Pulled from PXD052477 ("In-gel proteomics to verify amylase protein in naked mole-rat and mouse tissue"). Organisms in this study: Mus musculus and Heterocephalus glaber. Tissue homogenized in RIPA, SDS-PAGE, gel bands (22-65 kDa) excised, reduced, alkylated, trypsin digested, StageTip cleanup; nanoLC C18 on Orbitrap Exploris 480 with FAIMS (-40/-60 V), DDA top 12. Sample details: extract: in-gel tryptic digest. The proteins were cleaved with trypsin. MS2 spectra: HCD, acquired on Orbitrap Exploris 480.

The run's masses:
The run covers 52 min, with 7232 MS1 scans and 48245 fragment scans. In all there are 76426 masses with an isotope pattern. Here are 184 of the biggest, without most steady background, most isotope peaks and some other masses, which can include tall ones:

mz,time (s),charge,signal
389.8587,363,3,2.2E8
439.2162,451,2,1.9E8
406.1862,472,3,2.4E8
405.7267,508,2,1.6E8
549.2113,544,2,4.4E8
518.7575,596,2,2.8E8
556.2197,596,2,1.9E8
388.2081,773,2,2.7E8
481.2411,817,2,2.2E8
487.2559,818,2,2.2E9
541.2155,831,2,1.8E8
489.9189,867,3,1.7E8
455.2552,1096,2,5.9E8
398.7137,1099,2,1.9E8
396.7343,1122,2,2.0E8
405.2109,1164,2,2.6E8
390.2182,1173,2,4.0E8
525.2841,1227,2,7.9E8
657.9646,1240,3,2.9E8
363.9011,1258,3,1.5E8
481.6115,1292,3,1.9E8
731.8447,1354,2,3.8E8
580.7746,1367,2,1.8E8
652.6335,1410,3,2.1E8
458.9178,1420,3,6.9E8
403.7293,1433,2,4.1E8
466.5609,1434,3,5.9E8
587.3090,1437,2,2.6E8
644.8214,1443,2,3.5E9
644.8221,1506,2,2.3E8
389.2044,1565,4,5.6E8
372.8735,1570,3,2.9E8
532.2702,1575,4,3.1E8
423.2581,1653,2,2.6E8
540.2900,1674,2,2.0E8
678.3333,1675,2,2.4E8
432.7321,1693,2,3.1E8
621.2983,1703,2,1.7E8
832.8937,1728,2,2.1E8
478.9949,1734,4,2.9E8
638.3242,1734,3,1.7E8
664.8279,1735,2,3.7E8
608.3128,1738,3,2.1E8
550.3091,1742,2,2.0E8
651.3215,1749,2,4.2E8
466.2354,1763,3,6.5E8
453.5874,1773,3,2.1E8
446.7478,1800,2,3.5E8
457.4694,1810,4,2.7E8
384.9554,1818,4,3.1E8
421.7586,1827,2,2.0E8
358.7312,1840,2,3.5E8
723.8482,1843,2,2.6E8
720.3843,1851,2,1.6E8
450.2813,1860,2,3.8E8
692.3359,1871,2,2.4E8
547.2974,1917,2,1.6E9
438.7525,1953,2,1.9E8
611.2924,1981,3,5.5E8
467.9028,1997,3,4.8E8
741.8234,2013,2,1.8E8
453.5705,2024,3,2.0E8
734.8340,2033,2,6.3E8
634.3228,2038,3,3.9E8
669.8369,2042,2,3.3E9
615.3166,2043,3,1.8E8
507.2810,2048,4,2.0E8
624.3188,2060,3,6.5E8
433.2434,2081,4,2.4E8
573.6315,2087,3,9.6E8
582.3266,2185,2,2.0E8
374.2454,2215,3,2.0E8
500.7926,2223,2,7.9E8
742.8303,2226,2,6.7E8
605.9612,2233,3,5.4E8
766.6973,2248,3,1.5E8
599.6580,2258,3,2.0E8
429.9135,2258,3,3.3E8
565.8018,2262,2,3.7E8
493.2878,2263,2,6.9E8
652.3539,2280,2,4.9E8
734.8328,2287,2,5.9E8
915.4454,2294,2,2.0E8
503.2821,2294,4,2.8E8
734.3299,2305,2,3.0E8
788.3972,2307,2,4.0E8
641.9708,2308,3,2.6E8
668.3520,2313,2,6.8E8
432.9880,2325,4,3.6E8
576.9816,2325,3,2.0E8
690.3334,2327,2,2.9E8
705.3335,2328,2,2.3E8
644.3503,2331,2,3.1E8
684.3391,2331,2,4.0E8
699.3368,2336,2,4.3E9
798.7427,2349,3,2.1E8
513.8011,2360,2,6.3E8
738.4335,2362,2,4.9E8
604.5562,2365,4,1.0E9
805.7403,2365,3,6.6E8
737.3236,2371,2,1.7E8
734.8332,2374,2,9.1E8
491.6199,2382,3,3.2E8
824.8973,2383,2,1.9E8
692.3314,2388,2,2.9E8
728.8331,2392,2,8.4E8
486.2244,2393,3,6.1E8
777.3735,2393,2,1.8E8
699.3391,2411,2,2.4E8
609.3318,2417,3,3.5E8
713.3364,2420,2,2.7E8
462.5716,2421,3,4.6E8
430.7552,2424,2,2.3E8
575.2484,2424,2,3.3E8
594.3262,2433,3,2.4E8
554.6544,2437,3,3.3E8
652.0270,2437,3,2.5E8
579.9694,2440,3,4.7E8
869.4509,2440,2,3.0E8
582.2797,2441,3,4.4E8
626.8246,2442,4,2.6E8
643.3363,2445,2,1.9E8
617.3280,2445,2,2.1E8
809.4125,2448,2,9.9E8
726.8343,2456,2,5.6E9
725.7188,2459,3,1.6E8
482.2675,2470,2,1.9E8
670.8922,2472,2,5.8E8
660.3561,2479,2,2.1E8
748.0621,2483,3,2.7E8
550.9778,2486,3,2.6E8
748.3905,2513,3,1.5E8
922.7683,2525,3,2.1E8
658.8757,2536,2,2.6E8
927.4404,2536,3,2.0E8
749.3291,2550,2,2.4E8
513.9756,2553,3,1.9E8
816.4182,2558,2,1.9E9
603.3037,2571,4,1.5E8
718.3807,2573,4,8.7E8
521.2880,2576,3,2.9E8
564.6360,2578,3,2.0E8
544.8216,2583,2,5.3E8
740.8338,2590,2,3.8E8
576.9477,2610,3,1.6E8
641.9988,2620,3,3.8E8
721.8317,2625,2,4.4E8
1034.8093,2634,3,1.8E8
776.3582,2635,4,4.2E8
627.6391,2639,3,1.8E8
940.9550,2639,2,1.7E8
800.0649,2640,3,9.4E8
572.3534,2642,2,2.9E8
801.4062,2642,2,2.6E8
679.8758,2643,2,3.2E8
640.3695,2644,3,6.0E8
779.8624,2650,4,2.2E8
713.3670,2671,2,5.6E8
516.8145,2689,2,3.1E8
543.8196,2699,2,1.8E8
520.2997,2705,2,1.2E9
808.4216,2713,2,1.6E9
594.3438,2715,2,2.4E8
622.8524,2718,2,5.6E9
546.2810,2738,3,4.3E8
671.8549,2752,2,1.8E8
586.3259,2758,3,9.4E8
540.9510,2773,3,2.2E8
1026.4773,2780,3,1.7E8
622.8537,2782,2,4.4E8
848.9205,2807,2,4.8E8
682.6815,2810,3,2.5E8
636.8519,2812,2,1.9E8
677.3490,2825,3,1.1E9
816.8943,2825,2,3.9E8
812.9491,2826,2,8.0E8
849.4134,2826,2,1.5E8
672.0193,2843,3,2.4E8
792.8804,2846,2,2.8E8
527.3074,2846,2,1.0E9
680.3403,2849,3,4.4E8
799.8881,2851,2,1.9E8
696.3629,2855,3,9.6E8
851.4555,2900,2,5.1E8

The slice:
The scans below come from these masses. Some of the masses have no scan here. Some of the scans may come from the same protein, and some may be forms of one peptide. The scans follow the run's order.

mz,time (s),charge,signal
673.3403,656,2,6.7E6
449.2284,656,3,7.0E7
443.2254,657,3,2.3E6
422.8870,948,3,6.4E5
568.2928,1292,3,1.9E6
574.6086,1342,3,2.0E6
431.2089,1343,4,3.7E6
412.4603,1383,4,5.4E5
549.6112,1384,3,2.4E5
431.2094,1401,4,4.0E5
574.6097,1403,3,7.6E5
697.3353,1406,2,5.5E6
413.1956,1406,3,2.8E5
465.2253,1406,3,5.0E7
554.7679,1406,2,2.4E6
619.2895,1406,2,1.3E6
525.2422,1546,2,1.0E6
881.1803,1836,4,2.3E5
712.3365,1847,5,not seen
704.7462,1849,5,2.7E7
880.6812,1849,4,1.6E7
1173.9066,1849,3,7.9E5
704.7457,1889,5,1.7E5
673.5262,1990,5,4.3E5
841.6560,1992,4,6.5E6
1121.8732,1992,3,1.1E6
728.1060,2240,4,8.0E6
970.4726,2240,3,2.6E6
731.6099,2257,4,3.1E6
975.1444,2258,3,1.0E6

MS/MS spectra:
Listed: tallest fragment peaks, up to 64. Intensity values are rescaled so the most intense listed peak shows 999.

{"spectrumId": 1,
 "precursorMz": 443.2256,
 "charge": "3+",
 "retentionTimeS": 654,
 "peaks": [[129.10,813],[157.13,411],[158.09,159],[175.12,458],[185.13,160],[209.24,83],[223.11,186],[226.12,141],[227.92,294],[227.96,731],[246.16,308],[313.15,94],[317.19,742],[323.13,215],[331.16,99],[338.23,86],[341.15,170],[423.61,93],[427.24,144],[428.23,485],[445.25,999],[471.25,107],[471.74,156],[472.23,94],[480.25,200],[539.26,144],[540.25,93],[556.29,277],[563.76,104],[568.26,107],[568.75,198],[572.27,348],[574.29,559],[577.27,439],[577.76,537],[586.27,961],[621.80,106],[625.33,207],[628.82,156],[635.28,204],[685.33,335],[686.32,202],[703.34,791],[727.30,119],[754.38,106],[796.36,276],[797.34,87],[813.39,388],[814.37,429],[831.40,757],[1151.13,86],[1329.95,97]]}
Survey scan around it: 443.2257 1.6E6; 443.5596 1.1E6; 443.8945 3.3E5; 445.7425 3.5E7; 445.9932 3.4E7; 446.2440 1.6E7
Best match: ALS[-18.0106]DKQEEQAAR, tentative, 50%; else ALSD[-18.0106]KQEEQAAR, tentative, 40%
The doubt is over which residue is modified.
Protein: PHD finger protein 24 isoform X1 (Phf24, A0AAX6SCK2, Heterocephalus glaber)
Assignments (best match): 157.13 is a2, 158.09 is y1-NH3, 175.12 is y1, 185.13 is b2, 246.16 is y2, 313.15 is int. S[-18.0106]DK, 317.19 is y3, 427.24 is y4-H2O, 428.23 is y4-NH3, 445.25 is y4, 471.25 is y8-H2O++, 471.74 is y8-NH3++, 480.25 is y8++, 556.29 is y5-H2O, 563.76 is y10-NH3++, 568.75 is b11-NH3++, 572.27 is y10++, 574.29 is y5, 577.27 is b11++, 625.33 is b6, 628.82 is y11++, 685.33 is y6-H2O, 686.32 is y6-NH3, 703.34 is y6, 754.38 is b7, 813.39 is y7-H2O, 814.37 is y7-NH3, 831.40 is y7

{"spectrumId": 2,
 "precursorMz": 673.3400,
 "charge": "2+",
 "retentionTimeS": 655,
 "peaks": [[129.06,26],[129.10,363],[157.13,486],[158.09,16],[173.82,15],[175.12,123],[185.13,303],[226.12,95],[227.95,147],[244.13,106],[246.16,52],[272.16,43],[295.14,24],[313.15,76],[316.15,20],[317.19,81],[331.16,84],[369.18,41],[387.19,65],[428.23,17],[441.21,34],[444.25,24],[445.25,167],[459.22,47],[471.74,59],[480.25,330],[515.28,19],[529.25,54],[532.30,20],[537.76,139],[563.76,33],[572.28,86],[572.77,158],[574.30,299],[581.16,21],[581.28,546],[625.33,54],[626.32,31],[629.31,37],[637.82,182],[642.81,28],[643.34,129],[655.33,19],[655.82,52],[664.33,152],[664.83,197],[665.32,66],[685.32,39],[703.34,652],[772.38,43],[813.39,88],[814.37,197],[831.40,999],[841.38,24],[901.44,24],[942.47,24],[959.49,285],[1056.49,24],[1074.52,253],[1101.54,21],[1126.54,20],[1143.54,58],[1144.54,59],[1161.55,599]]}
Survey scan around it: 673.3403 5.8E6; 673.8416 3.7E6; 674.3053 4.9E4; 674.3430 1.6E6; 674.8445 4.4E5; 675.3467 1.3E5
Best match: ALSDKQEEQAAR, confident, 99%
Protein: PHD finger protein 24 isoform X1 (Phf24, A0AAX6SCK2, Heterocephalus glaber)
Assignments: 157.13 is a2, 158.09 is y1-NH3, 175.12 is y1, 185.13 is b2, 244.13 is int. DK, 246.16 is y2, 272.16 is b3, 313.15 is int. SDK-H2O, 317.19 is y3, 331.16 is int. SDK, 369.18 is b4-H2O, 387.19 is b4, 428.23 is y4-NH3, 444.25 is int. LSDK, 445.25 is y4, 459.22 is int. SDKQ, 471.74 is y8-NH3++, 480.25 is y8++, 515.28 is b5, 529.25 is y9-NH3++, 537.76 is y9++, 572.28 is y10-H2O++, 572.77 is y10-NH3++, 574.30 is y5, 581.28 is y10++, 625.33 is b6-H2O, 626.32 is b6-NH3, 629.31 is y11-NH3++, 637.82 is y11++, 643.34 is b6, 664.33 is p-H2O++, 664.83 is p-NH3++, 685.32 is y6-H2O, 703.34 is y6, 772.38 is b7, 813.39 is y7-H2O, 814.37 is y7-NH3, 831.40 is y7, 942.47 is y8-NH3, 959.49 is y8, 1074.52 is y9, 1143.54 is y10-H2O, 1144.54 is y10-H2O isotope, 1161.55 is y10

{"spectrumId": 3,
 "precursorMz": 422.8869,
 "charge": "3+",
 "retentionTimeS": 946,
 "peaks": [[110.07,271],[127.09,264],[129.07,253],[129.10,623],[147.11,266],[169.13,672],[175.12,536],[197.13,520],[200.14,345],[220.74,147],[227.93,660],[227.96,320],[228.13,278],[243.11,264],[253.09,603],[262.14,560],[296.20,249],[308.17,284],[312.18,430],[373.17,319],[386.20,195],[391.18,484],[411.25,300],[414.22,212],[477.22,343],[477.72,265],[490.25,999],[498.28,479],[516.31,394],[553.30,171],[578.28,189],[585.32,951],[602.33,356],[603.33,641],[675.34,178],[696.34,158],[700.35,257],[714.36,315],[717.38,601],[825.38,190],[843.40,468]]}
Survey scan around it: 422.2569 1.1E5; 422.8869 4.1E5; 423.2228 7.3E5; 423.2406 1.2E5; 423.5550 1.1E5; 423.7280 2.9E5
Best match: PVVQEESSVHR, confident, 99%
Protein: PHD finger protein 24 isoform X1 (Phf24, A0AAX6SCK2, Heterocephalus glaber)
Assignments: 110.07 is Imm-H, 169.13 is a2, 175.12 is y1, 197.13 is b2, 296.20 is b3, 312.18 is y2, 411.25 is y3, 477.22 is y8-H2O++, 477.72 is y8-NH3++, 498.28 is y4, 553.30 is b5, 585.32 is y5, 696.34 is y6-H2O, 714.36 is y6, 825.38 is y7-H2O, 843.40 is y7

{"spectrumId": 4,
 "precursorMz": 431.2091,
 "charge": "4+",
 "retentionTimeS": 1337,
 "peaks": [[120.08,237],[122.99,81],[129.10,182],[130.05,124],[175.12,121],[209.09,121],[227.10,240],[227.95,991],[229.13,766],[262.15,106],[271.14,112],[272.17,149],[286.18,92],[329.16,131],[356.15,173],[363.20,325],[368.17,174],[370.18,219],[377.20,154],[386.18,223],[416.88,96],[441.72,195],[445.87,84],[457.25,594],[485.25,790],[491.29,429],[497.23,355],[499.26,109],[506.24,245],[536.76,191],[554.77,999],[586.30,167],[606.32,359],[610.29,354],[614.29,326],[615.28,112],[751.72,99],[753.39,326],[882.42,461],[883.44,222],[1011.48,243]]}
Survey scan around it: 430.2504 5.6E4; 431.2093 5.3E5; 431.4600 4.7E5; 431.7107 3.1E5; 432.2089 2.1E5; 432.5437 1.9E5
Best match: DGRGVEPEEFDKTSR, confident, 99%
Protein: PHD finger protein 24 isoform X1 (Phf24, A0AAX6SCK2, Heterocephalus glaber)
Assignments: 120.08 is Imm-F, 175.12 is y1, 209.09 is int. EP-H2O, 227.10 is int. EP, 262.15 is y2, 329.16 is b3, 356.15 is int. EPE, 363.20 is y3, 368.17 is b4-H2O, 370.18 is y9+++, 377.20 is y6++, 386.18 is b4, 441.72 is y7++, 457.25 is a5, 485.25 is b5, 491.29 is y4, 497.23 is y8-H2O++, 506.24 is y8++, 554.77 is y9++, 606.32 is y5, 610.29 is y10-H2O++, 614.29 is b6, 753.39 is y6, 1011.48 is y8

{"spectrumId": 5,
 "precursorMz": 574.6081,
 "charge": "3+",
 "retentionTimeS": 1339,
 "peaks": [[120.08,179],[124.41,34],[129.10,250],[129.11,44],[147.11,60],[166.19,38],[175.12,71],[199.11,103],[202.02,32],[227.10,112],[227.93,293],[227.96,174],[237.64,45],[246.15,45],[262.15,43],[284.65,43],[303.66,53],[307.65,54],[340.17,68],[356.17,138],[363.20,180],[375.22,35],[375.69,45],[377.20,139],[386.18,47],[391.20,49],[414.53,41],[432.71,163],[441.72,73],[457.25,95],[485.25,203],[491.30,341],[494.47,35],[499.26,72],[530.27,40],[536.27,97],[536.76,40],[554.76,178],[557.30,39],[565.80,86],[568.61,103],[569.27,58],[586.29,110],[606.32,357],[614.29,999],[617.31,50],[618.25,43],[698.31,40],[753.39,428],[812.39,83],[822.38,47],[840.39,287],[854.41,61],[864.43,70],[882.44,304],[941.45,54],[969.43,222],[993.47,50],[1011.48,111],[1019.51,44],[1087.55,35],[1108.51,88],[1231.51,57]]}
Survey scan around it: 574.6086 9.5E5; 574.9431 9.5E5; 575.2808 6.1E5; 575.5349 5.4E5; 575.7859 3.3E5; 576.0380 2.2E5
The same neutral mass as scan 4, in a different charge state and at about the same time. Shared peaks include that scan's y3, y4, y5, y6, y6++, y7++, y8 and y9++.
Best match: DGRGVEPEEFDKTSR, confident, 99%
Protein: PHD finger protein 24 isoform X1 (Phf24, A0AAX6SCK2, Heterocephalus glaber)
Assignments: 120.08 is Imm-F, 129.11 is Imm-R, 175.12 is y1, 199.11 is int. EP-CO, 227.10 is int. EP, 237.64 is y4-NH3++, 246.15 is y4++, 262.15 is y2, 303.66 is y5++, 307.65 is b6++, 356.17 is b7++, 363.20 is y3, 377.20 is y6++, 386.18 is b4, 432.71 is y7-H2O++, 441.72 is y7++, 457.25 is a5, 485.25 is b5, 491.30 is y4, 536.27 is y14+++, 554.76 is y9++, 568.61 is p-H2O+++, 586.29 is a6, 606.32 is y5, 614.29 is b6, 618.25 is int. PEEFD, 753.39 is y6, 812.39 is a8, 822.38 is b8-H2O, 840.39 is b8, 864.43 is y7-H2O, 882.44 is y7, 969.43 is b9, 993.47 is y8-H2O, 1011.48 is y8

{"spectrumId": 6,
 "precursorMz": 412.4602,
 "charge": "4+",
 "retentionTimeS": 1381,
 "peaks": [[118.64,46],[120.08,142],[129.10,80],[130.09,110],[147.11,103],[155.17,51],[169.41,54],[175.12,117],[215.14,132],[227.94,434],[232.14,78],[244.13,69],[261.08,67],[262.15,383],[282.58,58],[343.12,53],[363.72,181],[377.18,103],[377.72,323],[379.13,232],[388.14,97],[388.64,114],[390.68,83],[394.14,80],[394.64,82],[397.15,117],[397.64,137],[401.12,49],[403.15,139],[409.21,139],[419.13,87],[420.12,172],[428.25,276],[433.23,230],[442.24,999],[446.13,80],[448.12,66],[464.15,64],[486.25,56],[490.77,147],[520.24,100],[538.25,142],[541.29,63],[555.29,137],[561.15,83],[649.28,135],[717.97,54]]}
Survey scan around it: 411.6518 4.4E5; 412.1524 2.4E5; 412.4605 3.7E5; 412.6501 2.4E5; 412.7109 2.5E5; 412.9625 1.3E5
Best match: LRDGRGVEPEEFDK, fairly confident, 90%
Protein: PHD finger protein 24 isoform X1 (Phf24, A0AAX6SCK2, Heterocephalus glaber)
Assignments: 120.08 is Imm-F, 129.10 is y1-H2O, 130.09 is y1-NH3, 147.11 is y1, 377.72 is b7++, 409.21 is y3, 433.23 is b8-H2O++, 442.24 is b4, 490.77 is b9++, 520.24 is y4-H2O, 538.25 is y4, 555.29 is b10++, 649.28 is y5-H2O

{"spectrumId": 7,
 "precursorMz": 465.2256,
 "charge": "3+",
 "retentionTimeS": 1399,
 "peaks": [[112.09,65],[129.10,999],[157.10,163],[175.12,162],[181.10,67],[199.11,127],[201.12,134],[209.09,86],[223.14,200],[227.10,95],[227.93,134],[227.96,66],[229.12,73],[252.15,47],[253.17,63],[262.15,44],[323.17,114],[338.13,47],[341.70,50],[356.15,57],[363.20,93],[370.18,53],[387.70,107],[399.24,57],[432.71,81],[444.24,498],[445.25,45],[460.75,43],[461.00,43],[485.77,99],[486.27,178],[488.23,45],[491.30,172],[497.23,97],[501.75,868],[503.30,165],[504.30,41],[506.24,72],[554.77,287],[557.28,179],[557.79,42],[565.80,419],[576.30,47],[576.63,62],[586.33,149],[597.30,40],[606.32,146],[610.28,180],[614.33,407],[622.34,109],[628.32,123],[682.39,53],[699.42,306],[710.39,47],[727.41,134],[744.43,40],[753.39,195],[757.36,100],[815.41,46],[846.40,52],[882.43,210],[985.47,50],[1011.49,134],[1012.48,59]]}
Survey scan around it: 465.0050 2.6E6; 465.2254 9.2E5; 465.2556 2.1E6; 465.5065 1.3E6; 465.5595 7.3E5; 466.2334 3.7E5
Relative to scan 5, this peptide measures about 328.15 Da lighter. The peaks in common include that scan's y2, y3, y4, y5, y6, y7, y8 and y9++. Shifted by that mass: that scan's b5 to 157.10 (b2 here).
Best match: GVEPEEFDKTSR, confident, 99%
Protein: PHD finger protein 24 isoform X1 (Phf24, A0AAX6SCK2, Heterocephalus glaber)
Assignments: 112.09 is Imm-R-NH3, 129.10 is a2, 157.10 is b2, 175.12 is y1, 262.15 is y2, 338.13 is int. EPE-H2O, 356.15 is int. EPE, 363.20 is y3, 370.18 is y9+++, 432.71 is y7-H2O++, 491.30 is y4, 497.23 is y8-H2O++, 506.24 is y8++, 554.77 is y9++, 606.32 is y5, 610.28 is b11++, 753.39 is y6, 882.43 is y7, 1011.49 is y8

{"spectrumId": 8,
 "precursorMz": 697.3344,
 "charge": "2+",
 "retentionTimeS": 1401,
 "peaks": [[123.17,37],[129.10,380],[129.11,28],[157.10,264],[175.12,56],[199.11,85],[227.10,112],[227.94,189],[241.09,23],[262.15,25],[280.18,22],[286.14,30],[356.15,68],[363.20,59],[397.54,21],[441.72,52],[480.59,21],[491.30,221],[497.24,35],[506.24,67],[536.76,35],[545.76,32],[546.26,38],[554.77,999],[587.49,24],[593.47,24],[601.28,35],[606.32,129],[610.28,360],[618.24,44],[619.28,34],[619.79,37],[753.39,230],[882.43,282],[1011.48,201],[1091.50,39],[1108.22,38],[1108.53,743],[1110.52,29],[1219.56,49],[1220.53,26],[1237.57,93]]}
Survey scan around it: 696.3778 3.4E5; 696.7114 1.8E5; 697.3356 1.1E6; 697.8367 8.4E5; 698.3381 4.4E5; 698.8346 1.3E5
The same neutral mass as scan 7, in a different charge state and at about the same time. Recurring here: that scan's y3, y4, y5, y6, y7, y8, y8++ and y9++.
Best match: GVEPEEFDKTSR, confident, 99%
Protein: PHD finger protein 24 isoform X1 (Phf24, A0AAX6SCK2, Heterocephalus glaber)
Assignments: 129.10 is a2, 129.11 is Imm-R, 157.10 is b2, 175.12 is y1, 199.11 is int. EP-CO, 227.10 is int. EP, 262.15 is y2, 286.14 is b3, 356.15 is int. EPE, 363.20 is y3, 441.72 is y7++, 491.30 is y4, 497.24 is y8-H2O++, 506.24 is y8++, 545.76 is y9-H2O++, 546.26 is y9-NH3++, 554.77 is y9++, 601.28 is b11-H2O++, 606.32 is y5, 610.28 is b11++, 618.24 is int. PEEFD, 619.28 is y10++, 619.79 is y10++ isotope, 753.39 is y6, 882.43 is y7, 1011.48 is y8, 1091.50 is y9-NH3, 1108.53 is y9, 1219.56 is b11, 1220.53 is y10-NH3, 1237.57 is y10

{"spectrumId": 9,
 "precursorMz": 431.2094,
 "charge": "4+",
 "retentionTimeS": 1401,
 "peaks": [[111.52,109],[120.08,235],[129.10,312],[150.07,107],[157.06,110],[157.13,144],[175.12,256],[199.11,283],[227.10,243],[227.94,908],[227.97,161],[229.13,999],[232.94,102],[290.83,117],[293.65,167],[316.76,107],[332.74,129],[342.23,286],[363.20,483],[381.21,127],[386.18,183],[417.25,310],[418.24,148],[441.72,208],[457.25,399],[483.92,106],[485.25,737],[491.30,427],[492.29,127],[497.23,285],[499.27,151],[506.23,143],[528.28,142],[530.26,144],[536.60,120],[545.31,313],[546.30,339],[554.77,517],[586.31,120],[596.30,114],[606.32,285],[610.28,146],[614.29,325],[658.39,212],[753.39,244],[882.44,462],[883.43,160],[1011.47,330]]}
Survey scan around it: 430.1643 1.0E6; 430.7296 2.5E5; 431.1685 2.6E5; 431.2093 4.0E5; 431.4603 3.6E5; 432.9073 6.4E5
Same precursor as scan 4. Shared peaks include scan 4's y1, y3, y4, y5, y6, y7++, y8 and y9++.
Best match: DGRGVEPEEFDKTSR, confident, 99%
Protein: PHD finger protein 24 isoform X1 (Phf24, A0AAX6SCK2, Heterocephalus glaber)
Assignments: 120.08 is Imm-F, 175.12 is y1, 199.11 is int. EP-CO, 227.10 is int. EP, 363.20 is y3, 386.18 is b4, 441.72 is y7++, 457.25 is a5, 485.25 is b5, 491.30 is y4, 497.23 is y8-H2O++, 554.77 is y9++, 606.32 is y5, 610.28 is y10-H2O++, 614.29 is b6, 753.39 is y6, 882.44 is y7, 1011.47 is y8

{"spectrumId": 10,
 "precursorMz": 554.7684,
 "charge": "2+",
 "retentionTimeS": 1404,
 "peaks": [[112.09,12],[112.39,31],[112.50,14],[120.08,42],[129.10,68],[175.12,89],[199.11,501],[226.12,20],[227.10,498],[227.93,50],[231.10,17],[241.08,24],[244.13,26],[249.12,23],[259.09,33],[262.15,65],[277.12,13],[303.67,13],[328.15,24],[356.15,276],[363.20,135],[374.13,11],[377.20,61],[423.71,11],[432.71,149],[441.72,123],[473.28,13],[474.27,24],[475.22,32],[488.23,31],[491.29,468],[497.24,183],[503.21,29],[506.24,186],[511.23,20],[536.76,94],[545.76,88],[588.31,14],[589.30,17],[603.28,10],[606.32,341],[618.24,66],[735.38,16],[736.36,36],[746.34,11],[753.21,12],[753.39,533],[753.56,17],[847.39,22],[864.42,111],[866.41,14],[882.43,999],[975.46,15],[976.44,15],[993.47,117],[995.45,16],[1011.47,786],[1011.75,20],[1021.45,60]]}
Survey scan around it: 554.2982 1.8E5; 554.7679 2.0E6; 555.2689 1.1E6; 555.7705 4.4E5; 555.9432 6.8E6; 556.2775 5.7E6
Compared with scan 8, the neutral mass is about 285.13 Da lighter. The two peak together, so the shorter may have broken off the longer in the ion source. Recurring here: scan 8's y3, y4, y5, y6, y7, y7++, y8 and y8++.
Best match: PEEFDKTSR, confident, 99%
Protein: PHD finger protein 24 isoform X1 (Phf24, A0AAX6SCK2, Heterocephalus glaber)
Assignments: 112.09 is Imm-R-NH3, 120.08 is Imm-F, 175.12 is y1, 199.11 is a2, 227.10 is b2, 231.10 is int. EE-CO, 241.08 is int. EE-H2O, 244.13 is int. DK, 249.12 is int. EF-CO, 259.09 is int. EE, 262.15 is y2, 277.12 is int. EF, 303.67 is y5++, 328.15 is a3, 356.15 is b3, 363.20 is y3, 377.20 is y6++, 432.71 is y7-H2O++, 441.72 is y7++, 473.28 is y4-H2O, 474.27 is y4-NH3, 475.22 is a4, 491.29 is y4, 497.24 is y8-H2O++, 503.21 is b4, 506.24 is y8++, 545.76 is p-H2O++, 588.31 is y5-H2O, 589.30 is y5-NH3, 606.32 is y5, 618.24 is b5, 735.38 is y6-H2O, 736.36 is y6-NH3, 746.34 is b6, 753.39 is y6, 847.39 is b7, 864.42 is y7-H2O, 882.43 is y7, 993.47 is y8-H2O, 1011.47 is y8

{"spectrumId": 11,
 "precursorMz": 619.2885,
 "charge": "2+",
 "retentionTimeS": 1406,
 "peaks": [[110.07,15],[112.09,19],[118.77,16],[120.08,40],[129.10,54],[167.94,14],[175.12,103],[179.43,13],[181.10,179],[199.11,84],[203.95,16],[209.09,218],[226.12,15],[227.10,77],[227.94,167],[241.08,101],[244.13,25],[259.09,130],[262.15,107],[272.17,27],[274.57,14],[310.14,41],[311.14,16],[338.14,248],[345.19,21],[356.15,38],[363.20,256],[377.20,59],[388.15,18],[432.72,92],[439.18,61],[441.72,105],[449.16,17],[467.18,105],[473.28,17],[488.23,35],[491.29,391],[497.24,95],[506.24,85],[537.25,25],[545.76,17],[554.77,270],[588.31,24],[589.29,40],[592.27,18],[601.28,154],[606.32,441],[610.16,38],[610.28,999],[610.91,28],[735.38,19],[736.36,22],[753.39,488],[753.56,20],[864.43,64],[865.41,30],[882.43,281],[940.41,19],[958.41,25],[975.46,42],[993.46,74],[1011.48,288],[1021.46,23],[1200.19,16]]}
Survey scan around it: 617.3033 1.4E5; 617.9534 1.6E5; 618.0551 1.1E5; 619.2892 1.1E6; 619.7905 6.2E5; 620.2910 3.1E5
Relative to scan 10, this peptide measures about 129.04 Da heavier. The two peak together, so the shorter may have broken off the longer in the ion source. Recurring here: that scan's y4, y5, y6, y6++, y7, y7++, y8 and y8++. Shifted by that mass: scan 10's b2 to 356.15 (b3 here).
Best match: EPEEFDKTSR, confident, 99%
Protein: PHD finger protein 24 isoform X1 (Phf24, A0AAX6SCK2, Heterocephalus glaber)
Assignments: 112.09 is Imm-R-NH3, 120.08 is Imm-F, 175.12 is y1, 199.11 is a2, 209.09 is b2-H2O, 227.10 is b2, 241.08 is int. EE-H2O, 244.13 is int. DK, 259.09 is int. EE, 262.15 is y2, 338.14 is b3-H2O, 345.19 is y3-H2O, 356.15 is b3, 363.20 is y3, 377.20 is y6++, 432.72 is y7-H2O++, 441.72 is y7++, 467.18 is b4-H2O, 473.28 is y4-H2O, 491.29 is y4, 497.24 is y8-H2O++, 506.24 is y8++, 545.76 is y9-H2O++, 554.77 is y9++, 588.31 is y5-H2O, 606.32 is y5, 610.28 is p-H2O++, 735.38 is y6-H2O, 736.36 is y6-NH3, 753.39 is y6, 864.43 is y7-H2O, 865.41 is y7-NH3, 882.43 is y7, 958.41 is b8-H2O, 993.46 is y8-H2O, 1011.48 is y8

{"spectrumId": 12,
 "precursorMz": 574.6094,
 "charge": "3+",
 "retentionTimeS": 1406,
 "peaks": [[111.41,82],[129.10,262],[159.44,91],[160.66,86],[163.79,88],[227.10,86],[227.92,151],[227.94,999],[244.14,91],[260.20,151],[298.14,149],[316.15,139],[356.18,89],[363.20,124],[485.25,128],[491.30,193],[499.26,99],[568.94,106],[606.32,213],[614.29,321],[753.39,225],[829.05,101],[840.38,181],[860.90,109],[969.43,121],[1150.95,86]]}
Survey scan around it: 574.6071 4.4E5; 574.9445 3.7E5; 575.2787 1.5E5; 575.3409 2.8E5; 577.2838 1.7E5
Same neutral mass as scan 4, in a different charge state. Shared peaks include that scan's b5, b6, y3, y4, y5 and y6.
Best match: DGRGVEPEEFDKTSR, confident, 99%
Protein: PHD finger protein 24 isoform X1 (Phf24, A0AAX6SCK2, Heterocephalus glaber)
Assignments: 227.10 is int. EP, 244.14 is y2-H2O, 356.18 is b7++, 363.20 is y3, 485.25 is b5, 491.30 is y4, 568.94 is p-NH3+++, 606.32 is y5, 614.29 is b6, 753.39 is y6, 840.38 is b8, 969.43 is b9

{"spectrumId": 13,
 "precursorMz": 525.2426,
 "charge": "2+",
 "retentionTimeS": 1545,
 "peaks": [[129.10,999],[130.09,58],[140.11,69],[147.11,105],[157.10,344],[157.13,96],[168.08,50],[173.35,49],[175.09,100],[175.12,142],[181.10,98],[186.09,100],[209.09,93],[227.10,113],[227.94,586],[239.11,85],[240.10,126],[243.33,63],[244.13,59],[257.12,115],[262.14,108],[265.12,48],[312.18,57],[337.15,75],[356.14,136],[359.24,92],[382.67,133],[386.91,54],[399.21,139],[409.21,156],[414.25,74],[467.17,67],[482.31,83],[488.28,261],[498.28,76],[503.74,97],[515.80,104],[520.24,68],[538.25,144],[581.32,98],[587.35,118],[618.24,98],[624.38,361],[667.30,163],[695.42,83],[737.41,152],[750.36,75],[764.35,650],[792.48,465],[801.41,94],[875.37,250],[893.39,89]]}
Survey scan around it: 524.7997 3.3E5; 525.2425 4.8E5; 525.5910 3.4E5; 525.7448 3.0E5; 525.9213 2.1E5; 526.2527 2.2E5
Against scan 8, the neutral mass is about 344.18 Da lighter. Shared peaks include that scan's b2. Moved by the same mass: that scan's y4 to 147.11 (y1 here), y5 to 262.14 (y2 here), y6 to 409.21 (y3 here), y7 to 538.25 (y4 here), y8 to 667.30 (y5 here).
Best match: GVEPEEFDK, confident, 99%
Protein: PHD finger protein 24 isoform X1 (Phf24, A0AAX6SCK2, Heterocephalus glaber)
Assignments: 129.10 is a2, 130.09 is y1-NH3, 147.11 is y1, 157.10 is b2, 209.09 is int. EP-H2O, 227.10 is int. EP, 244.13 is y2-H2O, 262.14 is y2, 356.14 is int. EPE, 382.67 is y6++, 409.21 is y3, 520.24 is y4-H2O, 538.25 is y4, 618.24 is int. PEEFD, 667.30 is y5, 764.35 is y6, 875.37 is y7-H2O, 893.39 is y7
Likely also present: QGAPAPLPAAR [z=2] - 175.12 is y1, 186.09 is b2, 257.12 is b3, 414.25 is y4, 624.38 is y6, 695.42 is y7, 792.48 is y8

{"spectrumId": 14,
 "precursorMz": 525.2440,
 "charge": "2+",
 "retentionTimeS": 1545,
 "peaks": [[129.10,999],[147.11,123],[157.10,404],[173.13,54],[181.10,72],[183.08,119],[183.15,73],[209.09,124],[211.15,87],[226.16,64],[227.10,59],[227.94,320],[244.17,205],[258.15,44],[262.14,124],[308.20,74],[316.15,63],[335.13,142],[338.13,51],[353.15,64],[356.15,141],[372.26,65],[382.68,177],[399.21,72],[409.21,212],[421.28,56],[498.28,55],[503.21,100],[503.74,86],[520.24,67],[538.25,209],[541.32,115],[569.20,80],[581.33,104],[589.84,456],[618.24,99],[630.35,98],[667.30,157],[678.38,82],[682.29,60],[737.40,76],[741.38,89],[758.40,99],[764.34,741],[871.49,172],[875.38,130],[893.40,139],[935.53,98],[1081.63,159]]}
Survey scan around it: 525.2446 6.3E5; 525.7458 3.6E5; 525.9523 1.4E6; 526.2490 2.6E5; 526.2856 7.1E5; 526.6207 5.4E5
Same precursor as scan 13 and at about the same time. The peaks in common include scan 13's y1, y2, y3, y4, y5, y6, y6++ and y7.
Best match: GVEPEEFDK, confident, 99%
Protein: PHD finger protein 24 isoform X1 (Phf24, A0AAX6SCK2, Heterocephalus glaber)
Assignments: 129.10 is a2, 147.11 is y1, 157.10 is b2, 209.09 is int. EP-H2O, 227.10 is int. EP, 258.15 is a3, 262.14 is y2, 356.15 is int. EPE, 382.68 is y6++, 409.21 is y3, 503.21 is int. PEEF, 520.24 is y4-H2O, 538.25 is y4, 667.30 is y5, 764.34 is y6, 875.38 is y7-H2O, 893.40 is y7

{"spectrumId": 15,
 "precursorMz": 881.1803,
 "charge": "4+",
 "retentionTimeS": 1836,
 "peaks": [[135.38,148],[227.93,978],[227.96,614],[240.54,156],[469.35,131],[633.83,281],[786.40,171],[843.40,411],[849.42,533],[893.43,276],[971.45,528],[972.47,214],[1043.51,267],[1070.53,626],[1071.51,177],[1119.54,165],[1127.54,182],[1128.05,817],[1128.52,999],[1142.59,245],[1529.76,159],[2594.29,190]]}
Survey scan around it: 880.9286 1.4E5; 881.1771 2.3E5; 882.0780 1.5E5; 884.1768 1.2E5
Best match: RGTVEGSVQEVQEEKEPEAGNPVVQEESSVHR as its M+2 isotope, leaning, 75%; else RGTVEGSVQEVQEEKEPEAGN[+0.9840]PVVQEESSVHR as its M+1 isotope, doubtful, 15%
A deamidated peptide is hard to tell from a heavier isotope of the unmodified one.
Protein: PHD finger protein 24 isoform X1 (Phf24, A0AAX6SCK2, Heterocephalus glaber)
Assignments (best match): 633.83 is y11++, 843.40 is y7, 893.43 is b16++, 971.45 is y8, 1043.51 is b10, 1070.53 is y9, 1127.54 is b21++, 1128.05 is b21++ isotope, 1142.59 is b11

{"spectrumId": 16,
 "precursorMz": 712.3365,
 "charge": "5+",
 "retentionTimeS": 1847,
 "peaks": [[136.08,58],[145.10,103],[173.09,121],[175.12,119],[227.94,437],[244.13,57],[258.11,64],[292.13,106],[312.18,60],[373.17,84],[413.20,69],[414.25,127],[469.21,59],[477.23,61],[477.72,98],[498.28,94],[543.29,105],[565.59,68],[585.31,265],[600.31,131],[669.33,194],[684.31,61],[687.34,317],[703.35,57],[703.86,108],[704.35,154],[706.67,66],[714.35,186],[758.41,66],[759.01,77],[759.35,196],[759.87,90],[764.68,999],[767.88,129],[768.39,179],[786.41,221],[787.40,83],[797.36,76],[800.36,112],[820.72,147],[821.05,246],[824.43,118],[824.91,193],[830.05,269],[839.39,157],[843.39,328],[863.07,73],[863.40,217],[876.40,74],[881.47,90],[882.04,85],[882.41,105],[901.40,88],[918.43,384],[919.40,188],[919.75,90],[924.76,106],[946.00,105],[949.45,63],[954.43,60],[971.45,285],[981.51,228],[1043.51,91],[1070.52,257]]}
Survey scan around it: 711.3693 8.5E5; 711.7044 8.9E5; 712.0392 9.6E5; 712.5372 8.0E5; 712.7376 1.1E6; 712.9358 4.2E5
Against scan 3, the neutral mass is about 2291.01 Da heavier. Recurring here: scan 3's y1, y2, y4, y5, y6 and y7.
Best match: RGTVEGSVQEVQEEKEPEAGNPVVQEESSVHR with a calcium ion in place of two protons (+37.947 Da); the site is not settled, fairly confident, 90%
Protein: PHD finger protein 24 isoform X1 (Phf24, A0AAX6SCK2, Heterocephalus glaber)
Assignments: 175.12 is y1, 244.13 is int. GSV, 258.11 is int. QE, 312.18 is y2, 373.17 is int. VEGS, 413.20 is y7-H2O++, 414.25 is b4, 469.21 is int. PEAGN, 477.23 is y8-H2O++, 477.72 is y8-NH3++, 498.28 is y4, 543.29 is b5, 565.59 is b15+++, 585.31 is y5, 600.31 is b6, 669.33 is b7-H2O, 687.34 is b7, 714.35 is y6, 764.68 is b21+++, 786.41 is b8, 830.05 is b23+++, 843.39 is y7, 863.07 is b24+++, 863.40 is b24+++ isotope, 924.76 is y24+++, 954.43 is y8-NH3, 971.45 is y8, 1043.51 is b10, 1070.52 is y9

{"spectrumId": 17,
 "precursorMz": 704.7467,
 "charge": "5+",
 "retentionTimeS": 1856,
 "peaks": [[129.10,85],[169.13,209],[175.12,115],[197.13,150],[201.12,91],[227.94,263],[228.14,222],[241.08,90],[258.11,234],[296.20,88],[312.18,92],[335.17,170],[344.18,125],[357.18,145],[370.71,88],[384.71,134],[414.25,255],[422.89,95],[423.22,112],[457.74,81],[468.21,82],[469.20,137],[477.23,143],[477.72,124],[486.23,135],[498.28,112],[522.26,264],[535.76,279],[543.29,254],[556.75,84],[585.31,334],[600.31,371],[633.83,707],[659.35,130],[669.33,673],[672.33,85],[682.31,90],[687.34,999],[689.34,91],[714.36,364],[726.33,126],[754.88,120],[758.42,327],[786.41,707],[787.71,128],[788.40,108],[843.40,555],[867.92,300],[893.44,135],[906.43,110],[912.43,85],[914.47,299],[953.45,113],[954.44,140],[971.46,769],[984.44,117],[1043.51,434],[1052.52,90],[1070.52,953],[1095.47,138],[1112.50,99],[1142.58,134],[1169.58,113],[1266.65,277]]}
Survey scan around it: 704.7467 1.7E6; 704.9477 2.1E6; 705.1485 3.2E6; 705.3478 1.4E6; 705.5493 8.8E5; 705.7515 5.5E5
Compared with scan 16, the neutral mass is about 37.95 Da lighter. Shared peaks include scan 16's y1, y2, y4, y5, y6, y7, y8 and y9.
Best match: RGTVEGSVQEVQEEKEPEAGNPVVQEESSVHR, confident, 99%
Protein: PHD finger protein 24 isoform X1 (Phf24, A0AAX6SCK2, Heterocephalus glaber)
Assignments: 169.13 is int. PV-CO, 175.12 is y1, 197.13 is int. PV, 201.12 is int. TV, 228.14 is int. VQ, 258.11 is int. QE, 296.20 is int. PVV, 312.18 is y2, 335.17 is b7-H2O++, 344.18 is b7++, 357.18 is int. VQE, 384.71 is b8-H2O++, 414.25 is b4, 422.89 is y11+++, 423.22 is y11+++ isotope, 457.74 is b9++, 469.20 is int. PEAGN, 477.23 is y8-H2O++, 477.72 is y8-NH3++, 486.23 is y8++, 498.28 is y4, 522.26 is b10++, 535.76 is y9++, 543.29 is b5, 585.31 is y5, 600.31 is b6, 633.83 is y11++, 659.35 is a7, 669.33 is b7-H2O, 687.34 is b7, 714.36 is y6, 754.88 is y14++, 758.42 is a8, 786.41 is b8, 843.40 is y7, 867.92 is y16++, 893.44 is b16++, 914.47 is b9, 953.45 is y8-H2O, 971.46 is y8, 1043.51 is b10, 1052.52 is y9-H2O, 1070.52 is y9, 1142.58 is b11, 1169.58 is y10, 1266.65 is y11

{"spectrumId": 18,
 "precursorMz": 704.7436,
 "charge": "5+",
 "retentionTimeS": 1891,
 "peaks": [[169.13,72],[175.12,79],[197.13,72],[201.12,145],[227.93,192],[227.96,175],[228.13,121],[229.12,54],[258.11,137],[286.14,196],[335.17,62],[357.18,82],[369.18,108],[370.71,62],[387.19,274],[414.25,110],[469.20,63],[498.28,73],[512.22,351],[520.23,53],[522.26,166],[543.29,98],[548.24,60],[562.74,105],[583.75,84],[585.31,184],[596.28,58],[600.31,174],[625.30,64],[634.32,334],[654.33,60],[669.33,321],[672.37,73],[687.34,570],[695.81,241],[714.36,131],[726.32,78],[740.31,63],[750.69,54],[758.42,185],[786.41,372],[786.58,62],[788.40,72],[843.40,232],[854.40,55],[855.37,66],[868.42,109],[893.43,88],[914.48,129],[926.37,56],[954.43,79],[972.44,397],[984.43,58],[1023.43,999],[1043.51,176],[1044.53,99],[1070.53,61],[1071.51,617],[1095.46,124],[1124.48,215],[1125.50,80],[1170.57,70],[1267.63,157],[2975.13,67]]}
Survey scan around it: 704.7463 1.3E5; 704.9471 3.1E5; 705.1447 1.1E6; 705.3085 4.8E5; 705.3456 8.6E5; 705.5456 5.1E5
The same precursor as scan 17. Shared peaks include that scan's b10++, b16++, y1, y4, y5, y6, y7 and y9.
Best match: RGTVEGSVQEVQEEKEPEAGNPVVQEESSVHR, fairly confident, 90%
Protein: PHD finger protein 24 isoform X1 (Phf24, A0AAX6SCK2, Heterocephalus glaber)
Assignments: 175.12 is y1, 258.11 is int. EAG, 286.14 is int. VEG, 335.17 is b7-H2O++, 357.18 is int. VQE, 369.18 is int. EEK-H2O, 387.19 is int. EEK, 414.25 is b4, 498.28 is y4, 522.26 is b10++, 543.29 is b5, 585.31 is y5, 600.31 is b6, 625.30 is y11-NH3++, 669.33 is b7-H2O, 687.34 is b7, 714.36 is y6, 750.69 is y20+++, 758.42 is a8, 786.41 is b8, 843.40 is y7, 893.43 is b16++, 914.48 is b9, 954.43 is y8-NH3, 1043.51 is b10, 1070.53 is y9

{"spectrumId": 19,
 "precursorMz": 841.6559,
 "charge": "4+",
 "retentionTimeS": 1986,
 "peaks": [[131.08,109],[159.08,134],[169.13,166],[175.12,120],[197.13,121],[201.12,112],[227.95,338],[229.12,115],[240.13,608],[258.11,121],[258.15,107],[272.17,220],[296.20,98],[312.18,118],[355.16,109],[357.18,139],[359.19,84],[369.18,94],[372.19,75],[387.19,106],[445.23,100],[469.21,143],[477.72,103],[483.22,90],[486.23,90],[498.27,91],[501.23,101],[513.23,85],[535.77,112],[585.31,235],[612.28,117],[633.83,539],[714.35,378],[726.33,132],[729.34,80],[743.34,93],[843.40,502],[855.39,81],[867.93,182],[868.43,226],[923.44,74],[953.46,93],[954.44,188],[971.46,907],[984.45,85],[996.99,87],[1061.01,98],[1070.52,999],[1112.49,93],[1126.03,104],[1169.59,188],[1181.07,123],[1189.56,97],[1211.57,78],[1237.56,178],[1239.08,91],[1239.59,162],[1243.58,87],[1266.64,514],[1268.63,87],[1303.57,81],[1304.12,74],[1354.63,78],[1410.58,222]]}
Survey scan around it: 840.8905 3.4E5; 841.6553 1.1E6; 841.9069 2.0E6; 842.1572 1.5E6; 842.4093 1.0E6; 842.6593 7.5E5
Against scan 18, the neutral mass is about 156.09 Da lighter. The peaks in common include scan 18's y1, y4, y5, y6, y7 and y9.
Best match: GTVEGSVQEVQEEKEPEAGNPVVQEESSVHR, confident, 99%
Protein: PHD finger protein 24 isoform X1 (Phf24, A0AAX6SCK2, Heterocephalus glaber)
Assignments: 131.08 is a2, 159.08 is b2, 169.13 is int. PV-CO, 175.12 is y1, 197.13 is int. PV, 201.12 is int. TV, 229.12 is int. VE, 240.13 is b3-H2O, 258.11 is int. QE, 258.15 is b3, 296.20 is int. PVV, 312.18 is y2, 355.16 is int. PEAG, 357.18 is int. VQE, 359.19 is a4, 369.18 is b4-H2O, 372.19 is int. GSVQ, 387.19 is b4, 469.21 is int. PEAGN, 477.72 is y8-NH3++, 486.23 is y8++, 498.27 is y4, 513.23 is b6-H2O, 535.77 is y9++, 585.31 is y5, 633.83 is y11++, 714.35 is y6, 843.40 is y7, 855.39 is b16-NH3++, 867.93 is y16++, 868.43 is y16++ isotope, 923.44 is y17-H2O++, 953.46 is y8-H2O, 954.44 is y8-NH3, 971.46 is y8, 1061.01 is y19++, 1070.52 is y9, 1169.59 is y10, 1189.56 is y21++, 1239.08 is y22++, 1239.59 is y22++ isotope, 1243.58 is b12, 1266.64 is y11

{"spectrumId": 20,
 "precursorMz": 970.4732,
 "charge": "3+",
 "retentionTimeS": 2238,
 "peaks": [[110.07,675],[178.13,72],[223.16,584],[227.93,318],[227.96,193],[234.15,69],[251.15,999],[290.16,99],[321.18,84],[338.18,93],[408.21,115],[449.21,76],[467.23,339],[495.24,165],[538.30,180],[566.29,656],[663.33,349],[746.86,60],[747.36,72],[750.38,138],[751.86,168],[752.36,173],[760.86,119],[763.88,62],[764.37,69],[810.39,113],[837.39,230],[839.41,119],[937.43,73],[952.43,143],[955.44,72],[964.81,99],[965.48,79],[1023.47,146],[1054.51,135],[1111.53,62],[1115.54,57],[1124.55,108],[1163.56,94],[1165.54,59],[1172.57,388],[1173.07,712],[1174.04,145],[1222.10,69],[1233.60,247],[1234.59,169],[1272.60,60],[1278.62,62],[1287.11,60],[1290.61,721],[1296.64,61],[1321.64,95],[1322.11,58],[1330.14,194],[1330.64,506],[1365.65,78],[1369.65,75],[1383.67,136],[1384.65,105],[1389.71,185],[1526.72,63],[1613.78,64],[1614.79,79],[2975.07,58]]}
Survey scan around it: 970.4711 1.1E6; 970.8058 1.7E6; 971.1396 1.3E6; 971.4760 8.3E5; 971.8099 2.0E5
Best match: HLSEVPSC[+57.0215]SVSISHVGPIADSSPASSSSK, confident, 99%
Protein: a variant or close relative of PHD finger protein 24 isoform X1 (Phf24, A0AAX6SCK2, Heterocephalus glaber)
Assignments: 110.07 is Imm-H, 223.16 is a2, 234.15 is y2, 251.15 is b2, 321.18 is y3, 338.18 is b3, 408.21 is y4, 449.21 is b4-H2O, 467.23 is b4, 495.24 is y5, 538.30 is a5, 566.29 is b5, 663.33 is b6, 750.38 is b7, 751.86 is b14-H2O++, 752.36 is b14-H2O++ isotope, 760.86 is b14++, 763.88 is y16++, 764.37 is y16++ isotope, 810.39 is b15++, 837.39 is y9, 952.43 is y10, 964.81 is p-NH3+++, 1023.47 is y11, 1115.54 is y23-NH3++, 1163.56 is b23-H2O++, 1165.54 is b11-H2O, 1172.57 is b23++, 1173.07 is b23++ isotope, 1222.10 is y25++, 1233.60 is y13, 1272.60 is y14-H2O, 1278.62 is b12-H2O, 1290.61 is y14, 1296.64 is b12, 1321.64 is y27-NH3++, 1330.14 is y27++, 1330.64 is y27++ isotope, 1365.65 is b13-H2O, 1383.67 is b13, 1389.71 is y15, 1526.72 is y16, 1613.78 is y17, 1614.79 is y17 isotope

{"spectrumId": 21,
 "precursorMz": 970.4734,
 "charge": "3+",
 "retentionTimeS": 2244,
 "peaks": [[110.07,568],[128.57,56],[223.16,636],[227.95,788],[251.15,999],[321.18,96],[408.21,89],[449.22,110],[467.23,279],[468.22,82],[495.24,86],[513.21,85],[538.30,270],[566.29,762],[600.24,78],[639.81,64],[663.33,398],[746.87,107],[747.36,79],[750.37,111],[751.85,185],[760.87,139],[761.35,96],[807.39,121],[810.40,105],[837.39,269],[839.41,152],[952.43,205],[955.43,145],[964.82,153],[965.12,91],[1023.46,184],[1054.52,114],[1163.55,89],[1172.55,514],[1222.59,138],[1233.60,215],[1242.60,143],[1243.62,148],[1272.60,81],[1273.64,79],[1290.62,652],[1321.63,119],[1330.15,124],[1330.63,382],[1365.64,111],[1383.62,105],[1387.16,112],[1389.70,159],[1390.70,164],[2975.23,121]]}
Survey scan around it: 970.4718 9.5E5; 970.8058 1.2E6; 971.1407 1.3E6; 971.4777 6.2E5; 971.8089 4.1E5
The same precursor as scan 20 and at about the same time. Shared peaks include scan 20's y5, y9, y10, y11, y13, y14, y15 and y27++.
Best match: HLSEVPSC[+57.0215]SVSISHVGPIADSSPASSSSK, confident, 99%
Protein: a variant or close relative of PHD finger protein 24 isoform X1 (Phf24, A0AAX6SCK2, Heterocephalus glaber)
Assignments: 110.07 is Imm-H, 223.16 is a2, 251.15 is b2, 321.18 is y3, 408.21 is y4, 449.22 is b4-H2O, 467.23 is b4, 495.24 is y5, 538.30 is a5, 566.29 is b5, 639.81 is b12-H2O++, 663.33 is b6, 750.37 is b7, 751.85 is b14-H2O++, 760.87 is b14++, 807.39 is y17++, 810.40 is b15++, 837.39 is y9, 952.43 is y10, 1023.46 is y11, 1163.55 is b23-H2O++, 1172.55 is b23++, 1233.60 is y13, 1242.60 is b25-H2O++, 1272.60 is y14-H2O, 1290.62 is y14, 1321.63 is y27-NH3++, 1330.15 is y27++, 1365.64 is b13-H2O, 1389.70 is y15, 1390.70 is y15 isotope

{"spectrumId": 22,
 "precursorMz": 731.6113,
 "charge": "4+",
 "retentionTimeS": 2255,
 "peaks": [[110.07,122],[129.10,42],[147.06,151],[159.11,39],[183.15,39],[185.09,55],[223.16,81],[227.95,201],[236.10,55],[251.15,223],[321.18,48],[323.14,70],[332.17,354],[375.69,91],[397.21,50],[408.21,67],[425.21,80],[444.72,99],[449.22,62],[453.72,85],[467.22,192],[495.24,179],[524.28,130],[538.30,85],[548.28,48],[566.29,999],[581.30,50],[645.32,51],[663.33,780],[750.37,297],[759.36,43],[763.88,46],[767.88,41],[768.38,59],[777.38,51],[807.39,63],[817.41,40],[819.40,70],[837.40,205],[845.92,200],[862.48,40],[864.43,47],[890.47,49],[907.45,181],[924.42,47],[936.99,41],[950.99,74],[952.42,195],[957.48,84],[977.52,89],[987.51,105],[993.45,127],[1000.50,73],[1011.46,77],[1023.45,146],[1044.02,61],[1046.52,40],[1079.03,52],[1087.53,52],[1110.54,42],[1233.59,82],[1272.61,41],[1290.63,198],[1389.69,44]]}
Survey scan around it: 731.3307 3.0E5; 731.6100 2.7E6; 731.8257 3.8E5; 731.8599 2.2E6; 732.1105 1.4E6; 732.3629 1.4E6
Relative to scan 21, the neutral mass is about 14.02 Da heavier. Shared peaks include that scan's y5, y9, y10, y11, y13, y14, y15 and y17++. Moved by the same mass, divided by the ion's charge: scan 21's b14++ to 767.88, b15++ to 817.41.
Best match: HLSEVPSC[+71.0371]SVSISHVGPIADSSPASSSSK, leaning, 70%
Protein: a variant or close relative of PHD finger protein 24 isoform X1 (Phf24, A0AAX6SCK2, Heterocephalus glaber), if the peptide is right
Assignments: 110.07 is Imm-H, 129.10 is y1-H2O, 185.09 is int. PS, 223.16 is a2, 251.15 is b2, 321.18 is y3, 332.17 is b6++, 375.69 is b7++, 408.21 is y4, 425.21 is int. SISH, 449.22 is b4-H2O, 453.72 is b8-H2O++, 467.22 is b4, 495.24 is y5, 538.30 is a5, 548.28 is b5-H2O, 566.29 is b5, 645.32 is y7-H2O, 663.33 is y7, 750.37 is b7, 763.88 is y16++, 767.88 is b14++, 768.38 is b14++ isotope, 807.39 is y17++, 817.41 is b15++, 837.40 is y9, 845.92 is b16++, 907.45 is y19++, 924.42 is b8, 950.99 is b18++, 952.42 is y10, 993.45 is b9-H2O, 1000.50 is y21++, 1011.46 is b9, 1023.45 is y11, 1044.02 is b20++, 1087.53 is b21++, 1110.54 is b10, 1233.59 is y13, 1272.61 is y14-H2O, 1290.63 is y14, 1389.69 is y15

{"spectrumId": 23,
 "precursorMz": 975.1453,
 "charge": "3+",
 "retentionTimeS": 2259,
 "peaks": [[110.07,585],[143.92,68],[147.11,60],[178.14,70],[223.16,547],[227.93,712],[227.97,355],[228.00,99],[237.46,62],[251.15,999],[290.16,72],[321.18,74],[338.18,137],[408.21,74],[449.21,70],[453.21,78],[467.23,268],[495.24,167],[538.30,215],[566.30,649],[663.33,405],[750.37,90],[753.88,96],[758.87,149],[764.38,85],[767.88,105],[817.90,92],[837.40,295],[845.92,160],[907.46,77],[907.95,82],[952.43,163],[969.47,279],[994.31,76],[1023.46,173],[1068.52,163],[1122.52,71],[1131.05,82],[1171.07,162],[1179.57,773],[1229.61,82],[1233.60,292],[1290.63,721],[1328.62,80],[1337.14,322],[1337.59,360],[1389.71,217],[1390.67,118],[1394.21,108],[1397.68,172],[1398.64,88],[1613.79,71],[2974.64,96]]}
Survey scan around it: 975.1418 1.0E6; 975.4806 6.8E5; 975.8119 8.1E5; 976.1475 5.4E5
Relative to scan 21, this peptide measures about 14.02 Da heavier. The peaks in common include scan 21's y4, y5, y9, y10, y11, y13, y14 and y15. Moved by the same mass, divided by the ion's charge: scan 21's b14++ to 767.88, b23++ to 1179.57, y27++ to 1337.14.
Best match: HLSEVPSC[+71.0371]SVSISHVGPIADSSPASSSSK, leaning, 70%
Protein: a variant or close relative of PHD finger protein 24 isoform X1 (Phf24, A0AAX6SCK2, Heterocephalus glaber), if the peptide is right
Assignments: 110.07 is Imm-H, 147.11 is y1, 223.16 is a2, 251.15 is b2, 321.18 is y3, 338.18 is b3, 408.21 is y4, 449.21 is b4-H2O, 467.23 is b4, 495.24 is y5, 538.30 is a5, 566.30 is b5, 663.33 is y7, 750.37 is b7, 758.87 is b14-H2O++, 767.88 is b14++, 837.40 is y9, 845.92 is b16++, 907.46 is y19++, 952.43 is y10, 969.47 is p-NH3+++, 1023.46 is y11, 1122.52 is y23-NH3++, 1131.05 is b22++, 1171.07 is y24-NH3++, 1179.57 is b23++, 1233.60 is y13, 1290.63 is y14, 1328.62 is y27-NH3++, 1337.14 is y27++, 1389.71 is y15, 1397.68 is b13, 1613.79 is y17

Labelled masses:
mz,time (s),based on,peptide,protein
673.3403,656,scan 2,ALSDKQEEQAAR,Phf24
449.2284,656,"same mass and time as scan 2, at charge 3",ALSDKQEEQAAR,Phf24
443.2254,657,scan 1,ALS[-18.0106]DKQEEQAAR (site uncertain),Phf24
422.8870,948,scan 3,PVVQEESSVHR,Phf24
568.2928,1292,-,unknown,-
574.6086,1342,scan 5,DGRGVEPEEFDKTSR,Phf24
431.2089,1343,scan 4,DGRGVEPEEFDKTSR,Phf24
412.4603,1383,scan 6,LRDGRGVEPEEFDK,Phf24
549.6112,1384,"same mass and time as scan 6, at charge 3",LRDGRGVEPEEFDK,Phf24
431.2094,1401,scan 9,DGRGVEPEEFDKTSR,Phf24
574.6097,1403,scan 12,DGRGVEPEEFDKTSR,Phf24
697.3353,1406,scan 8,GVEPEEFDKTSR,Phf24
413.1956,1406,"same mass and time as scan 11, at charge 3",EPEEFDKTSR,Phf24
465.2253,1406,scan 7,GVEPEEFDKTSR,Phf24
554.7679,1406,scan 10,PEEFDKTSR,Phf24
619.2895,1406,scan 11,EPEEFDKTSR,Phf24
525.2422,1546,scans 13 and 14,GVEPEEFDK,Phf24
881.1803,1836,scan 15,RGTVEGSVQEVQEEKEPEAGNPVVQEESSVHR as its M+2 isotope (uncertain),Phf24
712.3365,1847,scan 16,"RGTVEGSVQEVQEEKEPEAGNPVVQEESSVHR plus a calcium ion in place of two protons (+37.947 Da), site not determined",Phf24
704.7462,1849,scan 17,RGTVEGSVQEVQEEKEPEAGNPVVQEESSVHR,Phf24
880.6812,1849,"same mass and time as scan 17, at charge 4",RGTVEGSVQEVQEEKEPEAGNPVVQEESSVHR,Phf24
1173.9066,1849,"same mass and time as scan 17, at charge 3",RGTVEGSVQEVQEEKEPEAGNPVVQEESSVHR,Phf24
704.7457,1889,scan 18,RGTVEGSVQEVQEEKEPEAGNPVVQEESSVHR,Phf24
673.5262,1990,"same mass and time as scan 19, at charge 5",GTVEGSVQEVQEEKEPEAGNPVVQEESSVHR,Phf24
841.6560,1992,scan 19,GTVEGSVQEVQEEKEPEAGNPVVQEESSVHR,Phf24
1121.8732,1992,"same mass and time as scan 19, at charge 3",GTVEGSVQEVQEEKEPEAGNPVVQEESSVHR,Phf24
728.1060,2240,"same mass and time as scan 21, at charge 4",HLSEVPSC[+57.0215]SVSISHVGPIADSSPASSSSK,a variant or close relative of Phf24
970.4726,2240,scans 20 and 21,HLSEVPSC[+57.0215]SVSISHVGPIADSSPASSSSK,a variant or close relative of Phf24
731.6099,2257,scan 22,HLSEVPSC[+71.0371]SVSISHVGPIADSSPASSSSK (uncertain),"a variant or close relative of Phf24, if the peptide is right"
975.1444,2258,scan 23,HLSEVPSC[+71.0371]SVSISHVGPIADSSPASSSSK (uncertain),"a variant or close relative of Phf24, if the peptide is right"

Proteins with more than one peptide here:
- Scans 1, 2, 3, 4, 5, 6, 7, 8, 9, 10, 11, 12, 13, 14, 15, 16, 17, 18, 19, 20 and 21: 11 peptides of PHD finger protein 24 isoform X1 (Phf24, A0AAX6SCK2, Heterocephalus glaber) or of its close relatives. Scans 22 and 23 may belong here too.